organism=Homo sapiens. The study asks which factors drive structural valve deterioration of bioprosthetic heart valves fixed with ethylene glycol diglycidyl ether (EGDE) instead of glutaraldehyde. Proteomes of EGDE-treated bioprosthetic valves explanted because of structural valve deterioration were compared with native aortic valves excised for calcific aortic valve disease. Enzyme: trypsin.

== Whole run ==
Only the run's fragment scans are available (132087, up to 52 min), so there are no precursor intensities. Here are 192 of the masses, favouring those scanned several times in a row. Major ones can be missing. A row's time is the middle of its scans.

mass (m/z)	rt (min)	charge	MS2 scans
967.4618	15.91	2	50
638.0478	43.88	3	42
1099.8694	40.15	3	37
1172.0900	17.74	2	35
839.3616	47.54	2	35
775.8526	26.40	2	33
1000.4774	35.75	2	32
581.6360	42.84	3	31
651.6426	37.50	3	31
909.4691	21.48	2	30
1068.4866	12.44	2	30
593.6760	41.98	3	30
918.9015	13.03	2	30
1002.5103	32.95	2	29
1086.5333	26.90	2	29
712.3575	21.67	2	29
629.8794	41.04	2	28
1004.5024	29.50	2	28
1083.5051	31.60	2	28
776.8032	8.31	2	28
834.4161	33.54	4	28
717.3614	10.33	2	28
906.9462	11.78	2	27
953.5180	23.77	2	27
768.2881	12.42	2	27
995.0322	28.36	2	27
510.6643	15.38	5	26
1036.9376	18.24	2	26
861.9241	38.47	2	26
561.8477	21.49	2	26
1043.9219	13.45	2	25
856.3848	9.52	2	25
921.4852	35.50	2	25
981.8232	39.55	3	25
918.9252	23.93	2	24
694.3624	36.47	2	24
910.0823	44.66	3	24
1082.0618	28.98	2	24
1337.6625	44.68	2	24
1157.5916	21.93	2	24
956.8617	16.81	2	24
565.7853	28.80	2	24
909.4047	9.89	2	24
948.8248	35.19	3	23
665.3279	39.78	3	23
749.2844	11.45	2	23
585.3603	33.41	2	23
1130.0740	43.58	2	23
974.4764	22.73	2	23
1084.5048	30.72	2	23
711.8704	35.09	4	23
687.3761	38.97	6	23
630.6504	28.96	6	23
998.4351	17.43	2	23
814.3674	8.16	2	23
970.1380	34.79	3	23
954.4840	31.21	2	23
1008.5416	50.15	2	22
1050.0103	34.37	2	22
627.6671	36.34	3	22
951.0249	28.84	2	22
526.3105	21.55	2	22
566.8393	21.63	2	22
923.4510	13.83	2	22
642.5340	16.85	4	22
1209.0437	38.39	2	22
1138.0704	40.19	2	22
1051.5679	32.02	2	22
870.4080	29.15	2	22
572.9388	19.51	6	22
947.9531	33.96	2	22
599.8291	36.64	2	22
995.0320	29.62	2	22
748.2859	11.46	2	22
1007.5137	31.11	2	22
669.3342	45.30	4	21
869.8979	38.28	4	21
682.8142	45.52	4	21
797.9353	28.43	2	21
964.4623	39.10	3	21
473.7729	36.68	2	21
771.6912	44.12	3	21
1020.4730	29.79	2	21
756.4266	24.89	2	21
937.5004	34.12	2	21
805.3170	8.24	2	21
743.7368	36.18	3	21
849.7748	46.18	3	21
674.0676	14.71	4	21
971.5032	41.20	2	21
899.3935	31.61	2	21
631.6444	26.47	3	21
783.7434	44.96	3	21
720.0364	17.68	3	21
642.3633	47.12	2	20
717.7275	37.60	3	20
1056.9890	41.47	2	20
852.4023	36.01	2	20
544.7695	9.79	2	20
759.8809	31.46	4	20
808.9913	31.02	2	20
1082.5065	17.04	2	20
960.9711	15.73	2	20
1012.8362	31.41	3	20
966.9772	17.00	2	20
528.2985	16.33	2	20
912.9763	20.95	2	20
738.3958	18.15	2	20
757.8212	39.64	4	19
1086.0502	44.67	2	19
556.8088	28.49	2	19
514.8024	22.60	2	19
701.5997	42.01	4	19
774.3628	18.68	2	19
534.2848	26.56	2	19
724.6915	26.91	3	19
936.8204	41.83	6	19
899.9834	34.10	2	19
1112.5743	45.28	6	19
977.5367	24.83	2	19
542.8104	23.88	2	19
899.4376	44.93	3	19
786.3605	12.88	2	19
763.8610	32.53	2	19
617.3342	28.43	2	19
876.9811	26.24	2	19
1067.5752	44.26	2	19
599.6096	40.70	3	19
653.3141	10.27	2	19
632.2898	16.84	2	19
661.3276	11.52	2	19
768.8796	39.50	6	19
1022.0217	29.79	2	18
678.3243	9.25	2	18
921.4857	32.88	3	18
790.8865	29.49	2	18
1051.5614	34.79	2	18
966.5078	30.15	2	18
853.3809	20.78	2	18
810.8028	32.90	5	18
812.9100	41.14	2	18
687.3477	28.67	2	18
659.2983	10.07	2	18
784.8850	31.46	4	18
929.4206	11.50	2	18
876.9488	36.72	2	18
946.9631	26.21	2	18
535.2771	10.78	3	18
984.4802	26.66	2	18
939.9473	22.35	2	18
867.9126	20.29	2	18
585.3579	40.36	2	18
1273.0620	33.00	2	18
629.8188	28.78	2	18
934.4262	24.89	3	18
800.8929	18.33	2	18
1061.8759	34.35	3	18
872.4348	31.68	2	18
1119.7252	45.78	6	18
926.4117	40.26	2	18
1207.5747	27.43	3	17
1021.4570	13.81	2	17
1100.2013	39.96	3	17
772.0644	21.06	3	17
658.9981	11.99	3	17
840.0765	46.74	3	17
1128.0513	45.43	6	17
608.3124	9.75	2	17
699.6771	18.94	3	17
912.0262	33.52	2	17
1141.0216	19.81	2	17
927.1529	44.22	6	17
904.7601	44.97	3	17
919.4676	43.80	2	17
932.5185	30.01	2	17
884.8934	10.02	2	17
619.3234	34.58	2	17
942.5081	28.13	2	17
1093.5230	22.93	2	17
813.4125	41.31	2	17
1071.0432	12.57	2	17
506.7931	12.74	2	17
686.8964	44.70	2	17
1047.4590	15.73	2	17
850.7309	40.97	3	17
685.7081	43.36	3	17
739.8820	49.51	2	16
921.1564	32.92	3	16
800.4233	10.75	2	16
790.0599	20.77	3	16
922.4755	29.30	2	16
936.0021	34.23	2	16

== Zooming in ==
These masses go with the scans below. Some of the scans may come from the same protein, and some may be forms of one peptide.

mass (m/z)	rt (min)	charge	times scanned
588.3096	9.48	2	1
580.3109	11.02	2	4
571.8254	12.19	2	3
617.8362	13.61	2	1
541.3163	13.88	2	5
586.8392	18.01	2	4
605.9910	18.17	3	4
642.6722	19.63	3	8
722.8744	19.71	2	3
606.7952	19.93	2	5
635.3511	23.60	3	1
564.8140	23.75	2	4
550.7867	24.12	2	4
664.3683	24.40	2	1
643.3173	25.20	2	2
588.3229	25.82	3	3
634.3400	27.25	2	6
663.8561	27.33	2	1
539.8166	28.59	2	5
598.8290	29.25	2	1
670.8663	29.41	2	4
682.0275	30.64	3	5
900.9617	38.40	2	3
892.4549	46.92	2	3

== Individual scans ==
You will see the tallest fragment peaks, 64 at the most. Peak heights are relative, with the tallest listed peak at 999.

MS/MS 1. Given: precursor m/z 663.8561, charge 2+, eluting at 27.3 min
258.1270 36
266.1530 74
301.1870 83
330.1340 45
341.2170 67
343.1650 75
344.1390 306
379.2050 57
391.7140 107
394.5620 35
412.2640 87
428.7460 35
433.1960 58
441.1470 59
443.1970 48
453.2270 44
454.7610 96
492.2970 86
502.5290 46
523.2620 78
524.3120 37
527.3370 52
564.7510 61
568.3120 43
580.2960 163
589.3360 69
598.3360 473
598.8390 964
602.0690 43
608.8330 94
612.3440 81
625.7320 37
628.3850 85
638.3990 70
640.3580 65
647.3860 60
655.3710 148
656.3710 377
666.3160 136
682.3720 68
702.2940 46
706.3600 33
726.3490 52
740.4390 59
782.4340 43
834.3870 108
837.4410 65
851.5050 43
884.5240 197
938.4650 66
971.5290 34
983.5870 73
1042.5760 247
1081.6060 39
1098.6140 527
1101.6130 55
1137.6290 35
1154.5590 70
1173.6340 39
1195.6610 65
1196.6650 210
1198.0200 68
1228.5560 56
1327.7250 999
Ions assigned:
mz,ion
301.1870,y3
884.5240,y8
983.5870,y9
492.2970,y9^2+
1098.6140,y10
1195.6610,y11
598.3360,y11^2+
443.1970,b4
589.3360,y11-H2O^2+
341.2170,int(LNL)
Potential peptides:
1. MPDVDLNLKGPK [0.65]

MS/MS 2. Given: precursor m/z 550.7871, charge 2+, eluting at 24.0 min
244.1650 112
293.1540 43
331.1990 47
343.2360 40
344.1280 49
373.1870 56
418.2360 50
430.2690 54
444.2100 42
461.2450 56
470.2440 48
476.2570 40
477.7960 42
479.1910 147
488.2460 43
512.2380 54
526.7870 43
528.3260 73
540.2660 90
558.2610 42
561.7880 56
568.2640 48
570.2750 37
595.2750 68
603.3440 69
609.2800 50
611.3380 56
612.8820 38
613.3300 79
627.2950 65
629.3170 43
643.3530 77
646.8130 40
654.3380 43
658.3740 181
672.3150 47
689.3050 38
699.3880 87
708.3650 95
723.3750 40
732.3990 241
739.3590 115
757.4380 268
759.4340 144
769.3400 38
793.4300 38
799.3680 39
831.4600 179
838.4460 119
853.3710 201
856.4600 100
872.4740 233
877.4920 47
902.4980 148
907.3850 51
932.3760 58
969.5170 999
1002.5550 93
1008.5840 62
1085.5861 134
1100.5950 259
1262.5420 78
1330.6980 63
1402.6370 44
Ions assigned:
mz,ion
244.1650,y2
343.2360,y3
430.2690,y4
658.3740,y6
757.4380,y7
872.4740,y8
969.5170,y9
344.1280,b3
476.2570,y9-H2O^2+
540.2660,int(PDVDI)
627.2950,int(PDVDIS)
Potential peptides:
1. MPDVDISVPK [0.99]

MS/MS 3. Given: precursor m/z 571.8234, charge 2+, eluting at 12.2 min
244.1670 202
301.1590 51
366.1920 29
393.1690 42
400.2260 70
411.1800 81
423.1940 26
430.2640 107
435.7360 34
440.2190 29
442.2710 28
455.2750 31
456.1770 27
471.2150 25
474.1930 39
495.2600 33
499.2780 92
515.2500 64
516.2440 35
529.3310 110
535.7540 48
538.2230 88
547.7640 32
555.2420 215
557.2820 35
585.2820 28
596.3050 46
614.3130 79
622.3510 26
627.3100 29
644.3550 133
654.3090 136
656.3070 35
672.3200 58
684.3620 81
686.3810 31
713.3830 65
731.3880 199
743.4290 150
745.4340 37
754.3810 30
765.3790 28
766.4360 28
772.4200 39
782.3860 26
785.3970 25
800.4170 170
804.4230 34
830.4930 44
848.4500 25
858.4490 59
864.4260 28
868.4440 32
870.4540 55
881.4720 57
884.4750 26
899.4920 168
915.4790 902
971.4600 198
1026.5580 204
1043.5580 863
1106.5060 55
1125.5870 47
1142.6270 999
Ions assigned:
mz,ion
244.1670,y2
430.2640,y4
529.3310,y5
644.3550,y6
743.4290,y7
858.4490,y8
915.4790,y9
1043.5580,y10
400.2260,b4
499.2780,b5
614.3130,b6
713.3830,b7
800.4170,b8
899.4920,b9
1026.5580,y10-NH3
596.3050,b6-H2O
881.4720,b9-H2O
772.4200,a8
Potential peptides:
1. VKGDVDVSVPK [0.99]

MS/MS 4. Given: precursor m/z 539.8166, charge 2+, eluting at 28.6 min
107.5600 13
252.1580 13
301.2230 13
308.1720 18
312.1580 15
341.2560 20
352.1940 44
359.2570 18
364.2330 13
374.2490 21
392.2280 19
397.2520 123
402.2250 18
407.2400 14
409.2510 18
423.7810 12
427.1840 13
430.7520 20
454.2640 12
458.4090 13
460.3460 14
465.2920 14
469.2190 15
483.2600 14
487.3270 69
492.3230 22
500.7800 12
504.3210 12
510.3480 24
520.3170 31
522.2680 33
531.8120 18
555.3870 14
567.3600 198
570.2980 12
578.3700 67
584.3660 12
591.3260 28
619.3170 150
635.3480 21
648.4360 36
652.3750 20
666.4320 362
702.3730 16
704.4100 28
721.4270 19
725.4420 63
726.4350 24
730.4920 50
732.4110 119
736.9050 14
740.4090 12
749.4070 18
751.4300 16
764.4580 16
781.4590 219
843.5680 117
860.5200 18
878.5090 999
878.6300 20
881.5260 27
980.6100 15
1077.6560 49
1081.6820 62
Ions assigned:
mz,ion
397.2520,y3
510.3480,y4
567.3600,y5
666.4320,y6
781.4590,y7
878.5090,y8
430.7520,y8-H2O^2+
308.1720,int(GLH)
312.1580,int(PDV)
364.2330,int(LHL)
407.2400,int(VGLH)
619.3170,int(PDVGLH)
Potential peptides:
1. SIPDVGLHLK [0.99]

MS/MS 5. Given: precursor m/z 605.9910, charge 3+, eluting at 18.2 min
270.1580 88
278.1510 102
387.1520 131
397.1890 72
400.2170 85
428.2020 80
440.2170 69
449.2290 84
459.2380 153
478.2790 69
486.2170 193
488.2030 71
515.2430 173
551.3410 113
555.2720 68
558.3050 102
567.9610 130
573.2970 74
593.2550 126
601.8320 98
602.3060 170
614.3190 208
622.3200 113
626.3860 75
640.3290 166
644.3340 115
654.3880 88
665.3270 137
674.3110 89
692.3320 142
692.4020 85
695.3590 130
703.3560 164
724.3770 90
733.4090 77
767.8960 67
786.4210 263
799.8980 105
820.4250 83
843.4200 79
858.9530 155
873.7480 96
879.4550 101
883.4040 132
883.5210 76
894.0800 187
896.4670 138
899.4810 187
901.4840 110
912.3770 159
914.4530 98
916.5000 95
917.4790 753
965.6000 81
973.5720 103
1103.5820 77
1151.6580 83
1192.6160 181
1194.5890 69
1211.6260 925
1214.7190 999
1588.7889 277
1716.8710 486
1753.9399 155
Relative to scan 3, the neutral mass is about 673.32 Da heavier. Shared peaks include that scan's b4, b6 and b9. Moved by the same mass: that scan's y2 to 917.4790 (y8 here), y4 to 1103.5820 (y10 here), y9 to 1588.7889 (y15 here), y10 to 1716.8710 (y16 here).
Ions assigned:
mz,ion
278.1510,y2
593.2550,y5
692.3320,y6
820.4250,y7
917.4790,y8
459.2380,y8^2+
1103.5820,y10
601.8320,y11^2+
1588.7889,y15
1716.8710,y16
858.9530,y16^2+
400.2170,b4
614.3190,b6
899.4810,b9
674.3110,y6-H2O
695.3590,b7-H2O
387.1520,int(GDVD)
640.3290,int(PKVEGE)
Potential peptides:
1. VKGDVDVSVPKVEGEMK [0.99]

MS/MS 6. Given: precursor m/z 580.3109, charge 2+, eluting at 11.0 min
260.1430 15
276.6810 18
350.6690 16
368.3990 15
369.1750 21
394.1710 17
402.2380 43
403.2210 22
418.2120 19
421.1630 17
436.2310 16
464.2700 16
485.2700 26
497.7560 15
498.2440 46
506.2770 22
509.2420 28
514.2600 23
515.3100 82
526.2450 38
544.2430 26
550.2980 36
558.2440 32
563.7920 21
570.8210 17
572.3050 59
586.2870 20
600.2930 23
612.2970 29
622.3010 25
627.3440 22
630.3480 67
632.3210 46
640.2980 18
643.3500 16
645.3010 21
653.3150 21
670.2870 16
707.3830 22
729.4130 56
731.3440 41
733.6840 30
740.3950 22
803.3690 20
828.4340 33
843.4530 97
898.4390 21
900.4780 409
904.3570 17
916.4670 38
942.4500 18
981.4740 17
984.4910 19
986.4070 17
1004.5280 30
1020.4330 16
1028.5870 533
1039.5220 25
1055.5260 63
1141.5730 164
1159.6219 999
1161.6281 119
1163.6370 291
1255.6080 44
Ions assigned:
mz,ion
402.2380,y4
515.3100,y5
630.3480,y6
729.4130,y7
843.4530,y8
900.4780,y9
1028.5870,y10
260.1430,b2
645.3010,b6
916.4670,b9
506.2770,y10-NH3^2+
898.4390,b9-H2O
498.2440,b10-H2O^2+
1159.6219,prec
Potential peptides:
1. MKGNVDISAPK [0.99]

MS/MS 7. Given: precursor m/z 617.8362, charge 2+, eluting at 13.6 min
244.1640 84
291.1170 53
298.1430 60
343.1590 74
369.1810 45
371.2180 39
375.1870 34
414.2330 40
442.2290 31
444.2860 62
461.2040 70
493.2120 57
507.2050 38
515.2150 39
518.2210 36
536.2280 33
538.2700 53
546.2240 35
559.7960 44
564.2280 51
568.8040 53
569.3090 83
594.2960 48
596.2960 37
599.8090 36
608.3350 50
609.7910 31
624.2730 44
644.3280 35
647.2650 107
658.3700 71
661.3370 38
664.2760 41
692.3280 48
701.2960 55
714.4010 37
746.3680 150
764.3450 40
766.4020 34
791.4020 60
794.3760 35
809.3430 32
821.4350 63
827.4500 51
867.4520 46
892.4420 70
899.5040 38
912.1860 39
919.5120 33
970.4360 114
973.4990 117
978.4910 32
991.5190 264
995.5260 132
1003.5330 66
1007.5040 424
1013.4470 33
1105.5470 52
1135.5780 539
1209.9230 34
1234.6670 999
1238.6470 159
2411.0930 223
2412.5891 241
Ions assigned:
mz,ion
244.1640,y2
444.2860,y4
658.3700,y6
821.4350,y7
1007.5040,y9
1135.5780,y10
414.2330,b4
692.3280,b6
791.4020,b7
892.4420,b8
991.5190,b9
559.7960,y10-NH3^2+
973.4990,b9-H2O
1234.6670,prec
507.2050,int(EYDV)
Potential peptides:
1. VKGEYDVTVPK [0.99]

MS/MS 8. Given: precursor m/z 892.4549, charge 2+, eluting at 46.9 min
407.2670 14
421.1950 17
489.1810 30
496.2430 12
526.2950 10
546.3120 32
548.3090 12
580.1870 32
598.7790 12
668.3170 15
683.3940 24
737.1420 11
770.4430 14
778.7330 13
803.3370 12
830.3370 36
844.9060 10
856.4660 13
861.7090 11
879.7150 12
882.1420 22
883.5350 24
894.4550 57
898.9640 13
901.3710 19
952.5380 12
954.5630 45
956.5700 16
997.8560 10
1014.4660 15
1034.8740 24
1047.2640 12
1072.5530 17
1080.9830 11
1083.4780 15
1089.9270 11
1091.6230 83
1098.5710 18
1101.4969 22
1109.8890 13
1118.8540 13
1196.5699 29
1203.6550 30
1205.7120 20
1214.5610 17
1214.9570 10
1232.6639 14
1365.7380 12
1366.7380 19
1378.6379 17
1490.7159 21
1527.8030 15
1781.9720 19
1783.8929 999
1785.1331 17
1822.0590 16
Ions assigned:
mz,ion
407.2670,y3
770.4430,y6
883.5350,y7
954.5630,y8
1091.6230,y9
546.3120,y9^2+
1527.8030,y12
580.1870,b4
830.3370,b6
901.3710,b7
1014.4660,b8
1101.4969,b9
1214.5610,b10
1490.7159,b12
1083.4780,b9-H2O
1196.5699,b10-H2O
598.7790,b10-H2O^2+
1783.8929,prec
Potential peptides:
1. C(pyrocam)IYC(cam)IHALSLYLFK [0.40]

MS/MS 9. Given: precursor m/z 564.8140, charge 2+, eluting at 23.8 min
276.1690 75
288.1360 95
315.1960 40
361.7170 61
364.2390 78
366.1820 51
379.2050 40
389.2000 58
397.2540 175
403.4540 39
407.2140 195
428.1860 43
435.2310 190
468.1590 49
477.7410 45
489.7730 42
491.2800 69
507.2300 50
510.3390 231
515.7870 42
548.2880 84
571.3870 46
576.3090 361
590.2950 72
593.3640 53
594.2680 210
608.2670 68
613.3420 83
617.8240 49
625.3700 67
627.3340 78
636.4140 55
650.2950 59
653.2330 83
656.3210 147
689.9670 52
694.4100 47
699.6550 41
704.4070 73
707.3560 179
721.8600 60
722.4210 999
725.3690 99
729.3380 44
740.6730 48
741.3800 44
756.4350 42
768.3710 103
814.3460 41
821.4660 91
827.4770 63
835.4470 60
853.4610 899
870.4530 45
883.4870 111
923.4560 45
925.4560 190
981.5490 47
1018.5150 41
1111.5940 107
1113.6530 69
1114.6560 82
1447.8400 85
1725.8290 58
Ions assigned:
mz,ion
397.2540,y3
510.3390,y4
625.3700,y5
722.4210,y6
361.7170,y6^2+
853.4610,y7
981.5490,y8
491.2800,y8^2+
276.1690,b2
407.2140,b3
704.4070,y6-H2O
835.4470,y7-H2O
389.2000,b3-H2O
Potential peptides:
1. FKMPDLHLK [0.99]

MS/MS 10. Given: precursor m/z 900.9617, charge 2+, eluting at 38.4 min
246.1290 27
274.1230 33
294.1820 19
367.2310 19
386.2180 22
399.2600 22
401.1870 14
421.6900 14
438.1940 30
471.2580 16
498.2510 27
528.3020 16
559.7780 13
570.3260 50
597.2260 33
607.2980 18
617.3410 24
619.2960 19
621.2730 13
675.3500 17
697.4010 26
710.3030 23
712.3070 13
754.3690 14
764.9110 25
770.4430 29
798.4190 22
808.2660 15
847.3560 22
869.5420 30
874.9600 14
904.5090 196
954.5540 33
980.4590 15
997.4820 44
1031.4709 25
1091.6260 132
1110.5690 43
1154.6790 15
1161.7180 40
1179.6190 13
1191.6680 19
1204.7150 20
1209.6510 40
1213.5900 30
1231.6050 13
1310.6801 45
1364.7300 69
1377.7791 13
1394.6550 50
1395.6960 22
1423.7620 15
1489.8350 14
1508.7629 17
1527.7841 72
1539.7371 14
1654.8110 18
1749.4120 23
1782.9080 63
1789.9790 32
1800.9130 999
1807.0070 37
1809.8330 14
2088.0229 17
Ions assigned:
mz,ion
294.1820,y2
570.3260,y4
770.4430,y6
954.5540,y8
1091.6260,y9
1204.7150,y10
1364.7300,y11
1527.7841,y12
274.1230,b2
597.2260,b4
710.3030,b5
847.3560,b6
1031.4709,b8
1231.6050,b10
1394.6550,b11
754.3690,b12^2+
1654.8110,b13
1213.5900,b10-H2O
607.2980,b10-H2O^2+
246.1290,a2
1800.9130,prec
Potential peptides:
1. C(cam)IYC(cam)IHALSLYLFK [0.99]

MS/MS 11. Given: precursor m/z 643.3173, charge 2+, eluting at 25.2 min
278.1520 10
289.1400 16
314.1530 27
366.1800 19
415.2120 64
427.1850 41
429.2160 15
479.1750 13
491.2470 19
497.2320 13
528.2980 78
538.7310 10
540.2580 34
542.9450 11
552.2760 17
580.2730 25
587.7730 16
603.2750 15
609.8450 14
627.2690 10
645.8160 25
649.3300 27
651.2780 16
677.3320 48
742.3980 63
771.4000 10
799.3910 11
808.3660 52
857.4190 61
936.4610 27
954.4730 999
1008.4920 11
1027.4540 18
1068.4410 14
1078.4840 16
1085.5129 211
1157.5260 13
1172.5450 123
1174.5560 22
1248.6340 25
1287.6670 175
Ions assigned:
mz,ion
278.1520,y2
415.2120,y3
528.2980,y4
742.3980,y6
857.4190,y7
954.4730,y8
1085.5129,y9
1172.5450,y10
429.2160,b4
1008.4920,b9
936.4610,y8-H2O
314.1530,b3-H2O
366.1800,int(DLH)
427.1850,int(PDVD)
Potential peptides:
1. ISMPDVDLHMK [0.99]

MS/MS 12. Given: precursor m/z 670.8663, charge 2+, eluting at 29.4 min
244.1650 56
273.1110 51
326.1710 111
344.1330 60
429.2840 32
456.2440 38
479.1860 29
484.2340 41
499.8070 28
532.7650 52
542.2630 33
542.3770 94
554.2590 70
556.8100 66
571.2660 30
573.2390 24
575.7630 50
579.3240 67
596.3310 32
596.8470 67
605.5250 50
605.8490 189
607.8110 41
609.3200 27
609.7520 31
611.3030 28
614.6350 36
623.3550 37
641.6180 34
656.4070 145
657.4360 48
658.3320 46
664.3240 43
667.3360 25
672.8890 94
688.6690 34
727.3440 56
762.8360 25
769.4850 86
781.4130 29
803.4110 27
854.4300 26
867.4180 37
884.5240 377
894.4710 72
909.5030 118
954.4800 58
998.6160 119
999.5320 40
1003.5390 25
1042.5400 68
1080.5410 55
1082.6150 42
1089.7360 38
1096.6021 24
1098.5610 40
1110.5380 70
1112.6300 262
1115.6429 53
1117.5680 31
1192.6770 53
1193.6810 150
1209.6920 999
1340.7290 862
Ions assigned:
mz,ion
244.1650,y2
429.2840,y4
656.4070,y6
769.4850,y7
884.5240,y8
1112.6300,y10
556.8100,y10^2+
1209.6920,y11
344.1330,b3
1192.6770,y11-NH3
596.3310,y11-H2O^2+
1080.5410,b10-NH3
1340.7290,prec
326.1710,int(PDI)
456.2440,int(IDLN)
Potential peptides:
1. MPDIDLNLKGPK [0.50]
2. MPDLDLNLKGPK [0.50]
The I/L forms fit the peaks equally well.

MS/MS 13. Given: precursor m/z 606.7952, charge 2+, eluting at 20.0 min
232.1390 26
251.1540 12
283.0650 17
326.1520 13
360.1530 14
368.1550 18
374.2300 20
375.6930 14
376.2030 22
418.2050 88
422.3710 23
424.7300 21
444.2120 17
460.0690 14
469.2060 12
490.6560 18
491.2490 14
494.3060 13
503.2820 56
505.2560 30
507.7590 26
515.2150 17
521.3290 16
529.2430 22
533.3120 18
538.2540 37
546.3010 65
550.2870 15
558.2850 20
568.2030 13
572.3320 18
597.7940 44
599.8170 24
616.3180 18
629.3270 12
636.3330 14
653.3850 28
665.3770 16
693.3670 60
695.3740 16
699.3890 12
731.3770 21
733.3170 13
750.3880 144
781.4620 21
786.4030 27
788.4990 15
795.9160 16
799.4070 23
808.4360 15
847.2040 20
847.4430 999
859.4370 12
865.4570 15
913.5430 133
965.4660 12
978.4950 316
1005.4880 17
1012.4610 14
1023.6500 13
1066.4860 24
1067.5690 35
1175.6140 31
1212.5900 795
Ions assigned:
mz,ion
232.1390,y2
418.2050,y4
546.3010,y5
693.3670,y6
750.3880,y7
375.6930,y7^2+
847.4430,y8
978.4950,y9
597.7940,prec-H2O^2+
1212.5900,prec
Potential peptides:
1. FSMPGFKGEGR [0.99]

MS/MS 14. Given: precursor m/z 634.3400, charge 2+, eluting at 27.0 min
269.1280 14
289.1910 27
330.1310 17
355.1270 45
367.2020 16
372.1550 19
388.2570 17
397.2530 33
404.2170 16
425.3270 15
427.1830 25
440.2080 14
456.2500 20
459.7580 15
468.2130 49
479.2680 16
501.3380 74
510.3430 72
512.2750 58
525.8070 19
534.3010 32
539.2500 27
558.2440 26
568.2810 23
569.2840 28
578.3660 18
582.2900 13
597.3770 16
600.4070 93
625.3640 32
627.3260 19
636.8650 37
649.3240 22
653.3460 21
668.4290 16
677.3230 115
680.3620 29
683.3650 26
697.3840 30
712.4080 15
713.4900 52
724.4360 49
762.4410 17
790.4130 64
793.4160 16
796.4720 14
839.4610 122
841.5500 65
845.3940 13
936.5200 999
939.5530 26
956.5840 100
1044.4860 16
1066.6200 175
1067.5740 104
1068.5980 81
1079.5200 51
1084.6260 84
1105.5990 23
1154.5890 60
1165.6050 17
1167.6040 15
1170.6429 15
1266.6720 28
Ions assigned:
mz,ion
397.2530,y3
510.3430,y4
625.3640,y5
724.4360,y6
839.4610,y7
936.5200,y8
1067.5740,y9
1154.5890,y10
459.7580,y8-H2O^2+
569.2840,y10-NH3^2+
330.1310,int(DVD)
427.1830,int(PDVD)
677.3230,int(PDVDLH)
Potential peptides:
1. ISMPDVDLHLK [0.99]
Likely co-fragmented peptide: ALQDQLVLVAAK (2+, m/z 634.88): y4 388.2570, y5 501.3380, y6 600.4070, y7 713.4900, y8 841.5500, y9 956.5840

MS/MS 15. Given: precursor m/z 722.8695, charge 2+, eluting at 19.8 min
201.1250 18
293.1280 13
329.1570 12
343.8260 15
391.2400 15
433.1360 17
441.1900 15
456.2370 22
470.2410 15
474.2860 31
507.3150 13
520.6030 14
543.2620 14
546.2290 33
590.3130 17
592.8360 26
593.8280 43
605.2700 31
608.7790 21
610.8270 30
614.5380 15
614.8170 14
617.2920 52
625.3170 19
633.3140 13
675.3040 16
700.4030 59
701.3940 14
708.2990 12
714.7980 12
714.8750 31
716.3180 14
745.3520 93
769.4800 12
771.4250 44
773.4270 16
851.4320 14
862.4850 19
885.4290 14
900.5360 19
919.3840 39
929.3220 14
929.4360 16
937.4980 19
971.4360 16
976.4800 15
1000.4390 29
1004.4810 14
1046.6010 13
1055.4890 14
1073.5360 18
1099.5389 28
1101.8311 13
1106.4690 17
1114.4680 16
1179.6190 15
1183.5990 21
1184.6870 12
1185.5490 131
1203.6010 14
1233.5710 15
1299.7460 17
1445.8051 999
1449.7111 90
Ions assigned:
mz,ion
474.2860,y4
771.4250,y7
592.8360,y11^2+
433.1360,b4
546.2290,b5
745.3520,b7
971.4360,b9
1185.5490,b11
Potential peptides:
1. MEGDLKAPEVDIK [0.99]

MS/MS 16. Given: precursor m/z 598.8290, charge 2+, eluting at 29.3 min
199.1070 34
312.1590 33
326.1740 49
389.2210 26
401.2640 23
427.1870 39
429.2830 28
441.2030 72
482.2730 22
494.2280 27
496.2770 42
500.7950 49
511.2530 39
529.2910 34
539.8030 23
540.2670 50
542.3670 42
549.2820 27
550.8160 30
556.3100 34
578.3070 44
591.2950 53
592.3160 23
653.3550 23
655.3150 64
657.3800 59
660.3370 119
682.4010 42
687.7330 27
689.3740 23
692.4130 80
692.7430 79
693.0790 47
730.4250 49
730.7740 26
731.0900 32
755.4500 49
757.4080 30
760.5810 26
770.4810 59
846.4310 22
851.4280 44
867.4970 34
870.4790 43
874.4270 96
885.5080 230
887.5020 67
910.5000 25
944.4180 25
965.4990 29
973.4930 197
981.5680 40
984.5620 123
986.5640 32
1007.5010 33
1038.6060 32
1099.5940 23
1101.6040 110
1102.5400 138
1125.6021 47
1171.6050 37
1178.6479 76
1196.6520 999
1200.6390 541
Ions assigned:
mz,ion
429.2830,y4
542.3670,y5
657.3800,y6
770.4810,y7
885.5080,y8
984.5620,y9
1099.5940,y10
312.1590,b3
427.1870,b4
540.2670,b5
867.4970,y8-H2O
1196.6520,prec
Potential peptides:
1. PDVDLDLKGPK [0.99]

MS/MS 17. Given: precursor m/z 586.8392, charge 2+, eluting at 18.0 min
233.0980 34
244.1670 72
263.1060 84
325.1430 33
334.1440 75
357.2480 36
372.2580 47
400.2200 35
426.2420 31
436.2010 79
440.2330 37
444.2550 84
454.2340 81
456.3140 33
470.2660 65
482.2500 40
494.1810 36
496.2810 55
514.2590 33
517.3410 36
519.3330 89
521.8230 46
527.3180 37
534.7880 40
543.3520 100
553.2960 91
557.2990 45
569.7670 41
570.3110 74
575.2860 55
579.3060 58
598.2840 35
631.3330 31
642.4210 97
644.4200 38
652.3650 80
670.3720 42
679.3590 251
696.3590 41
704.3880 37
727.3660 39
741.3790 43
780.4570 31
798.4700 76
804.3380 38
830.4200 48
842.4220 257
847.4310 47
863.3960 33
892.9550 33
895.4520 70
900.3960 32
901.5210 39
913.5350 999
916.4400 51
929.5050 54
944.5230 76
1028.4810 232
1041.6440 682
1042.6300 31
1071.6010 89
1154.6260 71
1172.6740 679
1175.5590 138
Ions assigned:
mz,ion
244.1670,y2
357.2480,y3
543.3520,y5
642.4210,y6
913.5350,y9
1041.6440,y10
929.5050,b9
901.5210,a9
1172.6740,prec
400.2200,int(KGDV)
Potential peptides:
1. MKGDVVVSLPK [0.99]

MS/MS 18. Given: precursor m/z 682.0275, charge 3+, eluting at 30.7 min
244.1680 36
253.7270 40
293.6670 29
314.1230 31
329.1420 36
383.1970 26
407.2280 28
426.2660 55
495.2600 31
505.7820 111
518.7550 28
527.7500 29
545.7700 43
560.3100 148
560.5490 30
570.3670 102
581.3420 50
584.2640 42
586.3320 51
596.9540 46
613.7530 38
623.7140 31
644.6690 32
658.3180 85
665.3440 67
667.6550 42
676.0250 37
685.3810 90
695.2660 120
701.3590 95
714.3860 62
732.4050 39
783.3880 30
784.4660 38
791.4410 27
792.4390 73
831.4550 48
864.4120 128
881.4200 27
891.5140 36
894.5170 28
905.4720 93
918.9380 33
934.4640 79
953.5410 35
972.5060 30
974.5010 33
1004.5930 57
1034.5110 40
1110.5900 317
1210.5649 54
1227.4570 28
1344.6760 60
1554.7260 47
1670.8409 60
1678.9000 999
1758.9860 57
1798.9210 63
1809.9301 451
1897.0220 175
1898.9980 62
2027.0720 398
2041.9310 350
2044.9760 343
Ions assigned: no ion series assigned
Potential peptides: unidentified

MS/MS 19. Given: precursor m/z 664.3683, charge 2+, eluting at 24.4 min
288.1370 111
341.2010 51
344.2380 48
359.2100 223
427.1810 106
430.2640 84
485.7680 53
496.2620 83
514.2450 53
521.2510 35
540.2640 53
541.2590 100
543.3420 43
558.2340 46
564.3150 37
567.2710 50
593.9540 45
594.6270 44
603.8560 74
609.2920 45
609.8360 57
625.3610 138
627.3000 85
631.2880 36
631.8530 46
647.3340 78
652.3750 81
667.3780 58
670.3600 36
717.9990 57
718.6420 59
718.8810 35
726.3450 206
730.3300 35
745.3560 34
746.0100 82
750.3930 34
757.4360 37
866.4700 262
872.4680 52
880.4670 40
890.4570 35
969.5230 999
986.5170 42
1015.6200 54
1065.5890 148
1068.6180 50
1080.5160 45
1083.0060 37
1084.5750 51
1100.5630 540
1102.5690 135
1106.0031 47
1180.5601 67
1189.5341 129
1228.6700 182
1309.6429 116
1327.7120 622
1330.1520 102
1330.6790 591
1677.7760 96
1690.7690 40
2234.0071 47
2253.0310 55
Relative to scan 2, the neutral mass is about 227.16 Da heavier. The peaks in common include scan 2's y4, y7, y8 and y9.
Ions assigned:
mz,ion
430.2640,y4
543.3420,y5
757.4360,y7
872.4680,y8
969.5230,y9
1100.5630,y10
1228.6700,y11
359.2100,b3
670.3600,b6
1084.5750,b10
341.2010,b3-H2O
880.4670,b8-H2O
427.1810,int(PDVD)
540.2640,int(PDVDI)
627.3000,int(PDVDIS)
Potential peptides:
1. VKMPDVDISVPK [0.99]

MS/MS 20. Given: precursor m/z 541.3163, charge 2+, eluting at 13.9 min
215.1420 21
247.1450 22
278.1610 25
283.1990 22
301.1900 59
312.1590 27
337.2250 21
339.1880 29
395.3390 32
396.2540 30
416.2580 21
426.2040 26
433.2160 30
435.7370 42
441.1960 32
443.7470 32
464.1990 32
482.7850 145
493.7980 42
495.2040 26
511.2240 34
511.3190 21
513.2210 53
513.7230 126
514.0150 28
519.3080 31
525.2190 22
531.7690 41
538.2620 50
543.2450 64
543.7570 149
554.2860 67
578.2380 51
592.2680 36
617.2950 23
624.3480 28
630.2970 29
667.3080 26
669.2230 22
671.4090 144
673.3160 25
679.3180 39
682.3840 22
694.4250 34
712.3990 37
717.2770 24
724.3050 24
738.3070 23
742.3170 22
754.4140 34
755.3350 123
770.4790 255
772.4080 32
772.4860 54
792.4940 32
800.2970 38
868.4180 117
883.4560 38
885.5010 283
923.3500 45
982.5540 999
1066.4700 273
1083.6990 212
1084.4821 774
Ions assigned:
mz,ion
301.1900,y3
671.4090,y6
770.4790,y7
885.5010,y8
982.5540,y9
312.1590,b3
482.7850,y9-H2O^2+
441.1960,int(PDVE)
554.2860,int(PDVEI)
Potential peptides:
1. VPDVEIKGPK [0.99]

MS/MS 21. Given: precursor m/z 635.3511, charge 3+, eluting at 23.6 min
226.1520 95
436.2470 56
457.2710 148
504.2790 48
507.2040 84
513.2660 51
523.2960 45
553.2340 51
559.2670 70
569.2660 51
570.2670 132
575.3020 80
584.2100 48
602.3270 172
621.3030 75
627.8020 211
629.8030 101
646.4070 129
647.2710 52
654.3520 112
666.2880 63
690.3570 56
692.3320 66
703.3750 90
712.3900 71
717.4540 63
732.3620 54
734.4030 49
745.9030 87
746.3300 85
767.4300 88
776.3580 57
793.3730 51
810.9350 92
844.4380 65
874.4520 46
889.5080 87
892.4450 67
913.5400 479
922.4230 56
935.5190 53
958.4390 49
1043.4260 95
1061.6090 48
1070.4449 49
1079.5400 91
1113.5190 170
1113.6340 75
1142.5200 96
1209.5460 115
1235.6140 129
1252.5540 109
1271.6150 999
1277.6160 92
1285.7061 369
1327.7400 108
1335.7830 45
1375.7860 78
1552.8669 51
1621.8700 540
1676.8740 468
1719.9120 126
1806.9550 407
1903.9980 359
Compared with scan 7, this peptide measures about 669.37 Da heavier. Recurring here: scan 7's b6 and b8. Shifted by that mass: that scan's y2 to 913.5400 (y8 here), y6 to 1327.7400 (y12 here), y9 to 1676.8740 (y15 here).
Ions assigned:
mz,ion
575.3020,y5
913.5400,y8
457.2710,y8^2+
1113.6340,y10
1327.7400,y12
745.9030,y13^2+
1676.8740,y15
602.3270,y16^3+
692.3320,b6
892.4450,b8
Potential peptides:
1. VKGEYDVTVPKLEGELK [0.99]

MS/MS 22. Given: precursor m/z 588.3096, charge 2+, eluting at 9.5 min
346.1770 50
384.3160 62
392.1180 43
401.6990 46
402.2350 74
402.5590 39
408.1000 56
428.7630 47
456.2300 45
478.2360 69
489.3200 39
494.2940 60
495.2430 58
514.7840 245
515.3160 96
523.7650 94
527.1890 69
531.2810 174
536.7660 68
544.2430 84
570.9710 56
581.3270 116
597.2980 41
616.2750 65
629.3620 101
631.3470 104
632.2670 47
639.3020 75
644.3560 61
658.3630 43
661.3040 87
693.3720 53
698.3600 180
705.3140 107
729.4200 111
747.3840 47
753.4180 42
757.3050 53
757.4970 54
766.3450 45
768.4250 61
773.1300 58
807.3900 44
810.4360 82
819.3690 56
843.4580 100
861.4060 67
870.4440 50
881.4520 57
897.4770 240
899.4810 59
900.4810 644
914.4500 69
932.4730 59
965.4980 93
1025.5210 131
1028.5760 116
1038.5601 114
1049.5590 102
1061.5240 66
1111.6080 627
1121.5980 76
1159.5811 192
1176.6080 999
Relative to scan 6, the neutral mass is about 16.00 Da heavier. The peaks in common include that scan's y4, y5, y7, y8, y9 and y10. Moved by the same mass: scan 6's b6 to 661.3040.
Ions assigned:
mz,ion
402.2350,y4
515.3160,y5
729.4200,y7
843.4580,y8
900.4810,y9
1028.5760,y10
514.7840,y10^2+
661.3040,b6
861.4060,b8
597.2980,b6-CH4SO
914.4500,b9-H2O
Potential peptides:
1. M(ox)KGNVDISAPK [0.99]

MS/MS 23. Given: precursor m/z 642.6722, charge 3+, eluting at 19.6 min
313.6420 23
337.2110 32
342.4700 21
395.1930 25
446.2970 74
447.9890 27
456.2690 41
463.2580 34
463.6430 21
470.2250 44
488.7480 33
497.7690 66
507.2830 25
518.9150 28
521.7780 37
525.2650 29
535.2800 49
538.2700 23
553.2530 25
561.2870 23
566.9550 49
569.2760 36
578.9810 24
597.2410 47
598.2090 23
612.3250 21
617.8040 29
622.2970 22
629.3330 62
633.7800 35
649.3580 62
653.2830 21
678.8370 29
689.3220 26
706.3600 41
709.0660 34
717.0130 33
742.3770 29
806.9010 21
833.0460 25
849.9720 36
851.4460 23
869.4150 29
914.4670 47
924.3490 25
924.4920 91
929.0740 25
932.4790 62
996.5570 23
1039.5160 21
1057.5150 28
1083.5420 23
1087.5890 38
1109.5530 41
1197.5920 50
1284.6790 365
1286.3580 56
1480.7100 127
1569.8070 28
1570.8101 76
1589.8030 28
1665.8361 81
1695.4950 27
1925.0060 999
Ions assigned:
mz,ion
446.2970,y4
497.7690,y10^2+
649.3580,y13^2+
1570.8101,y16
629.3330,b7
932.4790,b10
535.2800,b11^2+
1197.5920,b13
1480.7100,b16
914.4670,b10-H2O
1109.5530,b12-NH3
Potential peptides:
1. GGLKGSEVGFHGAAPDISVK [0.90]

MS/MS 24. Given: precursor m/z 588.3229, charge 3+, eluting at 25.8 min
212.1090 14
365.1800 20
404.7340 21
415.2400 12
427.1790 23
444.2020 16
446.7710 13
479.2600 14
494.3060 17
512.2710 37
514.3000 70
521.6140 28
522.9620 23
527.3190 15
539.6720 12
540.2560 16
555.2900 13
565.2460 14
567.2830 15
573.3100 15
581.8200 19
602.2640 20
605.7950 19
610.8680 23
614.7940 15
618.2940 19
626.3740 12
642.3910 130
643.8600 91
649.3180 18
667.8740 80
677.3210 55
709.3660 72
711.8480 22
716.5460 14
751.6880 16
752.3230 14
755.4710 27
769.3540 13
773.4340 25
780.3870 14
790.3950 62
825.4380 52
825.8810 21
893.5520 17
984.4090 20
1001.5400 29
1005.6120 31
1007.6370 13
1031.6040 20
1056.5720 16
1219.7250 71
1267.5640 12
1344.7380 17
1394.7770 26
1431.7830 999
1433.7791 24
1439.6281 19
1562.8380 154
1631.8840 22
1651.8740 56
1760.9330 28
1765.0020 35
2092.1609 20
Compared with scan 14, this peptide measures about 495.28 Da heavier. Shifted by that mass: that scan's y4 to 1005.6120 (y9 here), y6 to 1219.7250 (y11 here), y8 to 1431.7830 (y13 here), y9 to 1562.8380 (y14 here).
Ions assigned:
mz,ion
514.3000,y5
642.3910,y6
755.4710,y7
446.7710,y8^2+
1005.6120,y9
1219.7250,y11
667.8740,y12^2+
1431.7830,y13
1562.8380,y14
521.6140,y14^3+
825.4380,y15^2+
1631.8840,y15-H2O
427.1790,int(PDVD)
479.2600,int(DLHL)
677.3210,int(PDVDLH)
Potential peptides:
1. ISMPDVDLHLKGPNVK [0.99]

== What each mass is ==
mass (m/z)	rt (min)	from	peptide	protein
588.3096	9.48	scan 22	M(ox)KGNVDISAPK	AHNAK
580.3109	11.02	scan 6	MKGNVDISAPK	AHNAK
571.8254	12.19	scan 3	VKGDVDVSVPK	AHNAK
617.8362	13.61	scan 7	VKGEYDVTVPK	AHNAK
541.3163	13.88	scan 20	VPDVEIKGPK	AHNAK
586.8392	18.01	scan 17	MKGDVVVSLPK	AHNAK
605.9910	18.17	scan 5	VKGDVDVSVPKVEGEMK	AHNAK
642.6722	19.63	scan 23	GGLKGSEVGFHGAAPDISVK	AHNAK
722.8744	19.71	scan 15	MEGDLKAPEVDIK	AHNAK
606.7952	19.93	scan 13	FSMPGFKGEGR	AHNAK
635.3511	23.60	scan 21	VKGEYDVTVPKLEGELK	AHNAK
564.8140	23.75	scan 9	FKMPDLHLK	AHNAK
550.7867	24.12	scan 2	MPDVDISVPK	AHNAK
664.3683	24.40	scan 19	VKMPDVDISVPK	AHNAK
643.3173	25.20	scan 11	ISMPDVDLHMK	AHNAK
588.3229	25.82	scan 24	ISMPDVDLHLKGPNVK	AHNAK
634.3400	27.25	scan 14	ISMPDVDLHLK	AHNAK
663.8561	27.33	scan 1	MPDVDLNLKGPK (uncertain)	AHNAK, if the peptide is right
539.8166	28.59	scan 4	SIPDVGLHLK	AHNAK
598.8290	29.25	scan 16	PDVDLDLKGPK	AHNAK
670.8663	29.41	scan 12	MPDIDLNLKGPK (I or L uncertain)	AHNAK
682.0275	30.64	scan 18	no label	-
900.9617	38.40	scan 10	C(cam)IYC(cam)IHALSLYLFK	IQGAP1
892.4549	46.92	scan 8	C(pyrocam)IYC(cam)IHALSLYLFK (only a guess)	IQGAP1, if the peptide is right

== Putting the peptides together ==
- Scans 2, 3, 4, 5, 6, 7, 9, 11, 12, 13, 14, 15, 16, 17, 19, 20, 21, 22, 23 and 24: 19 peptides of Neuroblast differentiation-associated protein AHNAK (AHNAK, Q09666). These scans cover residues 711-727, 818-833, 946-956, 1070-1091, 1209-1235, 1262-1272, 1452-1461, 2709-2720, 3685-3695, 4026-4038, 4117-4125, 5143-5154 and 5525-5544 of its 5890 residues. Scan 1 may belong here too.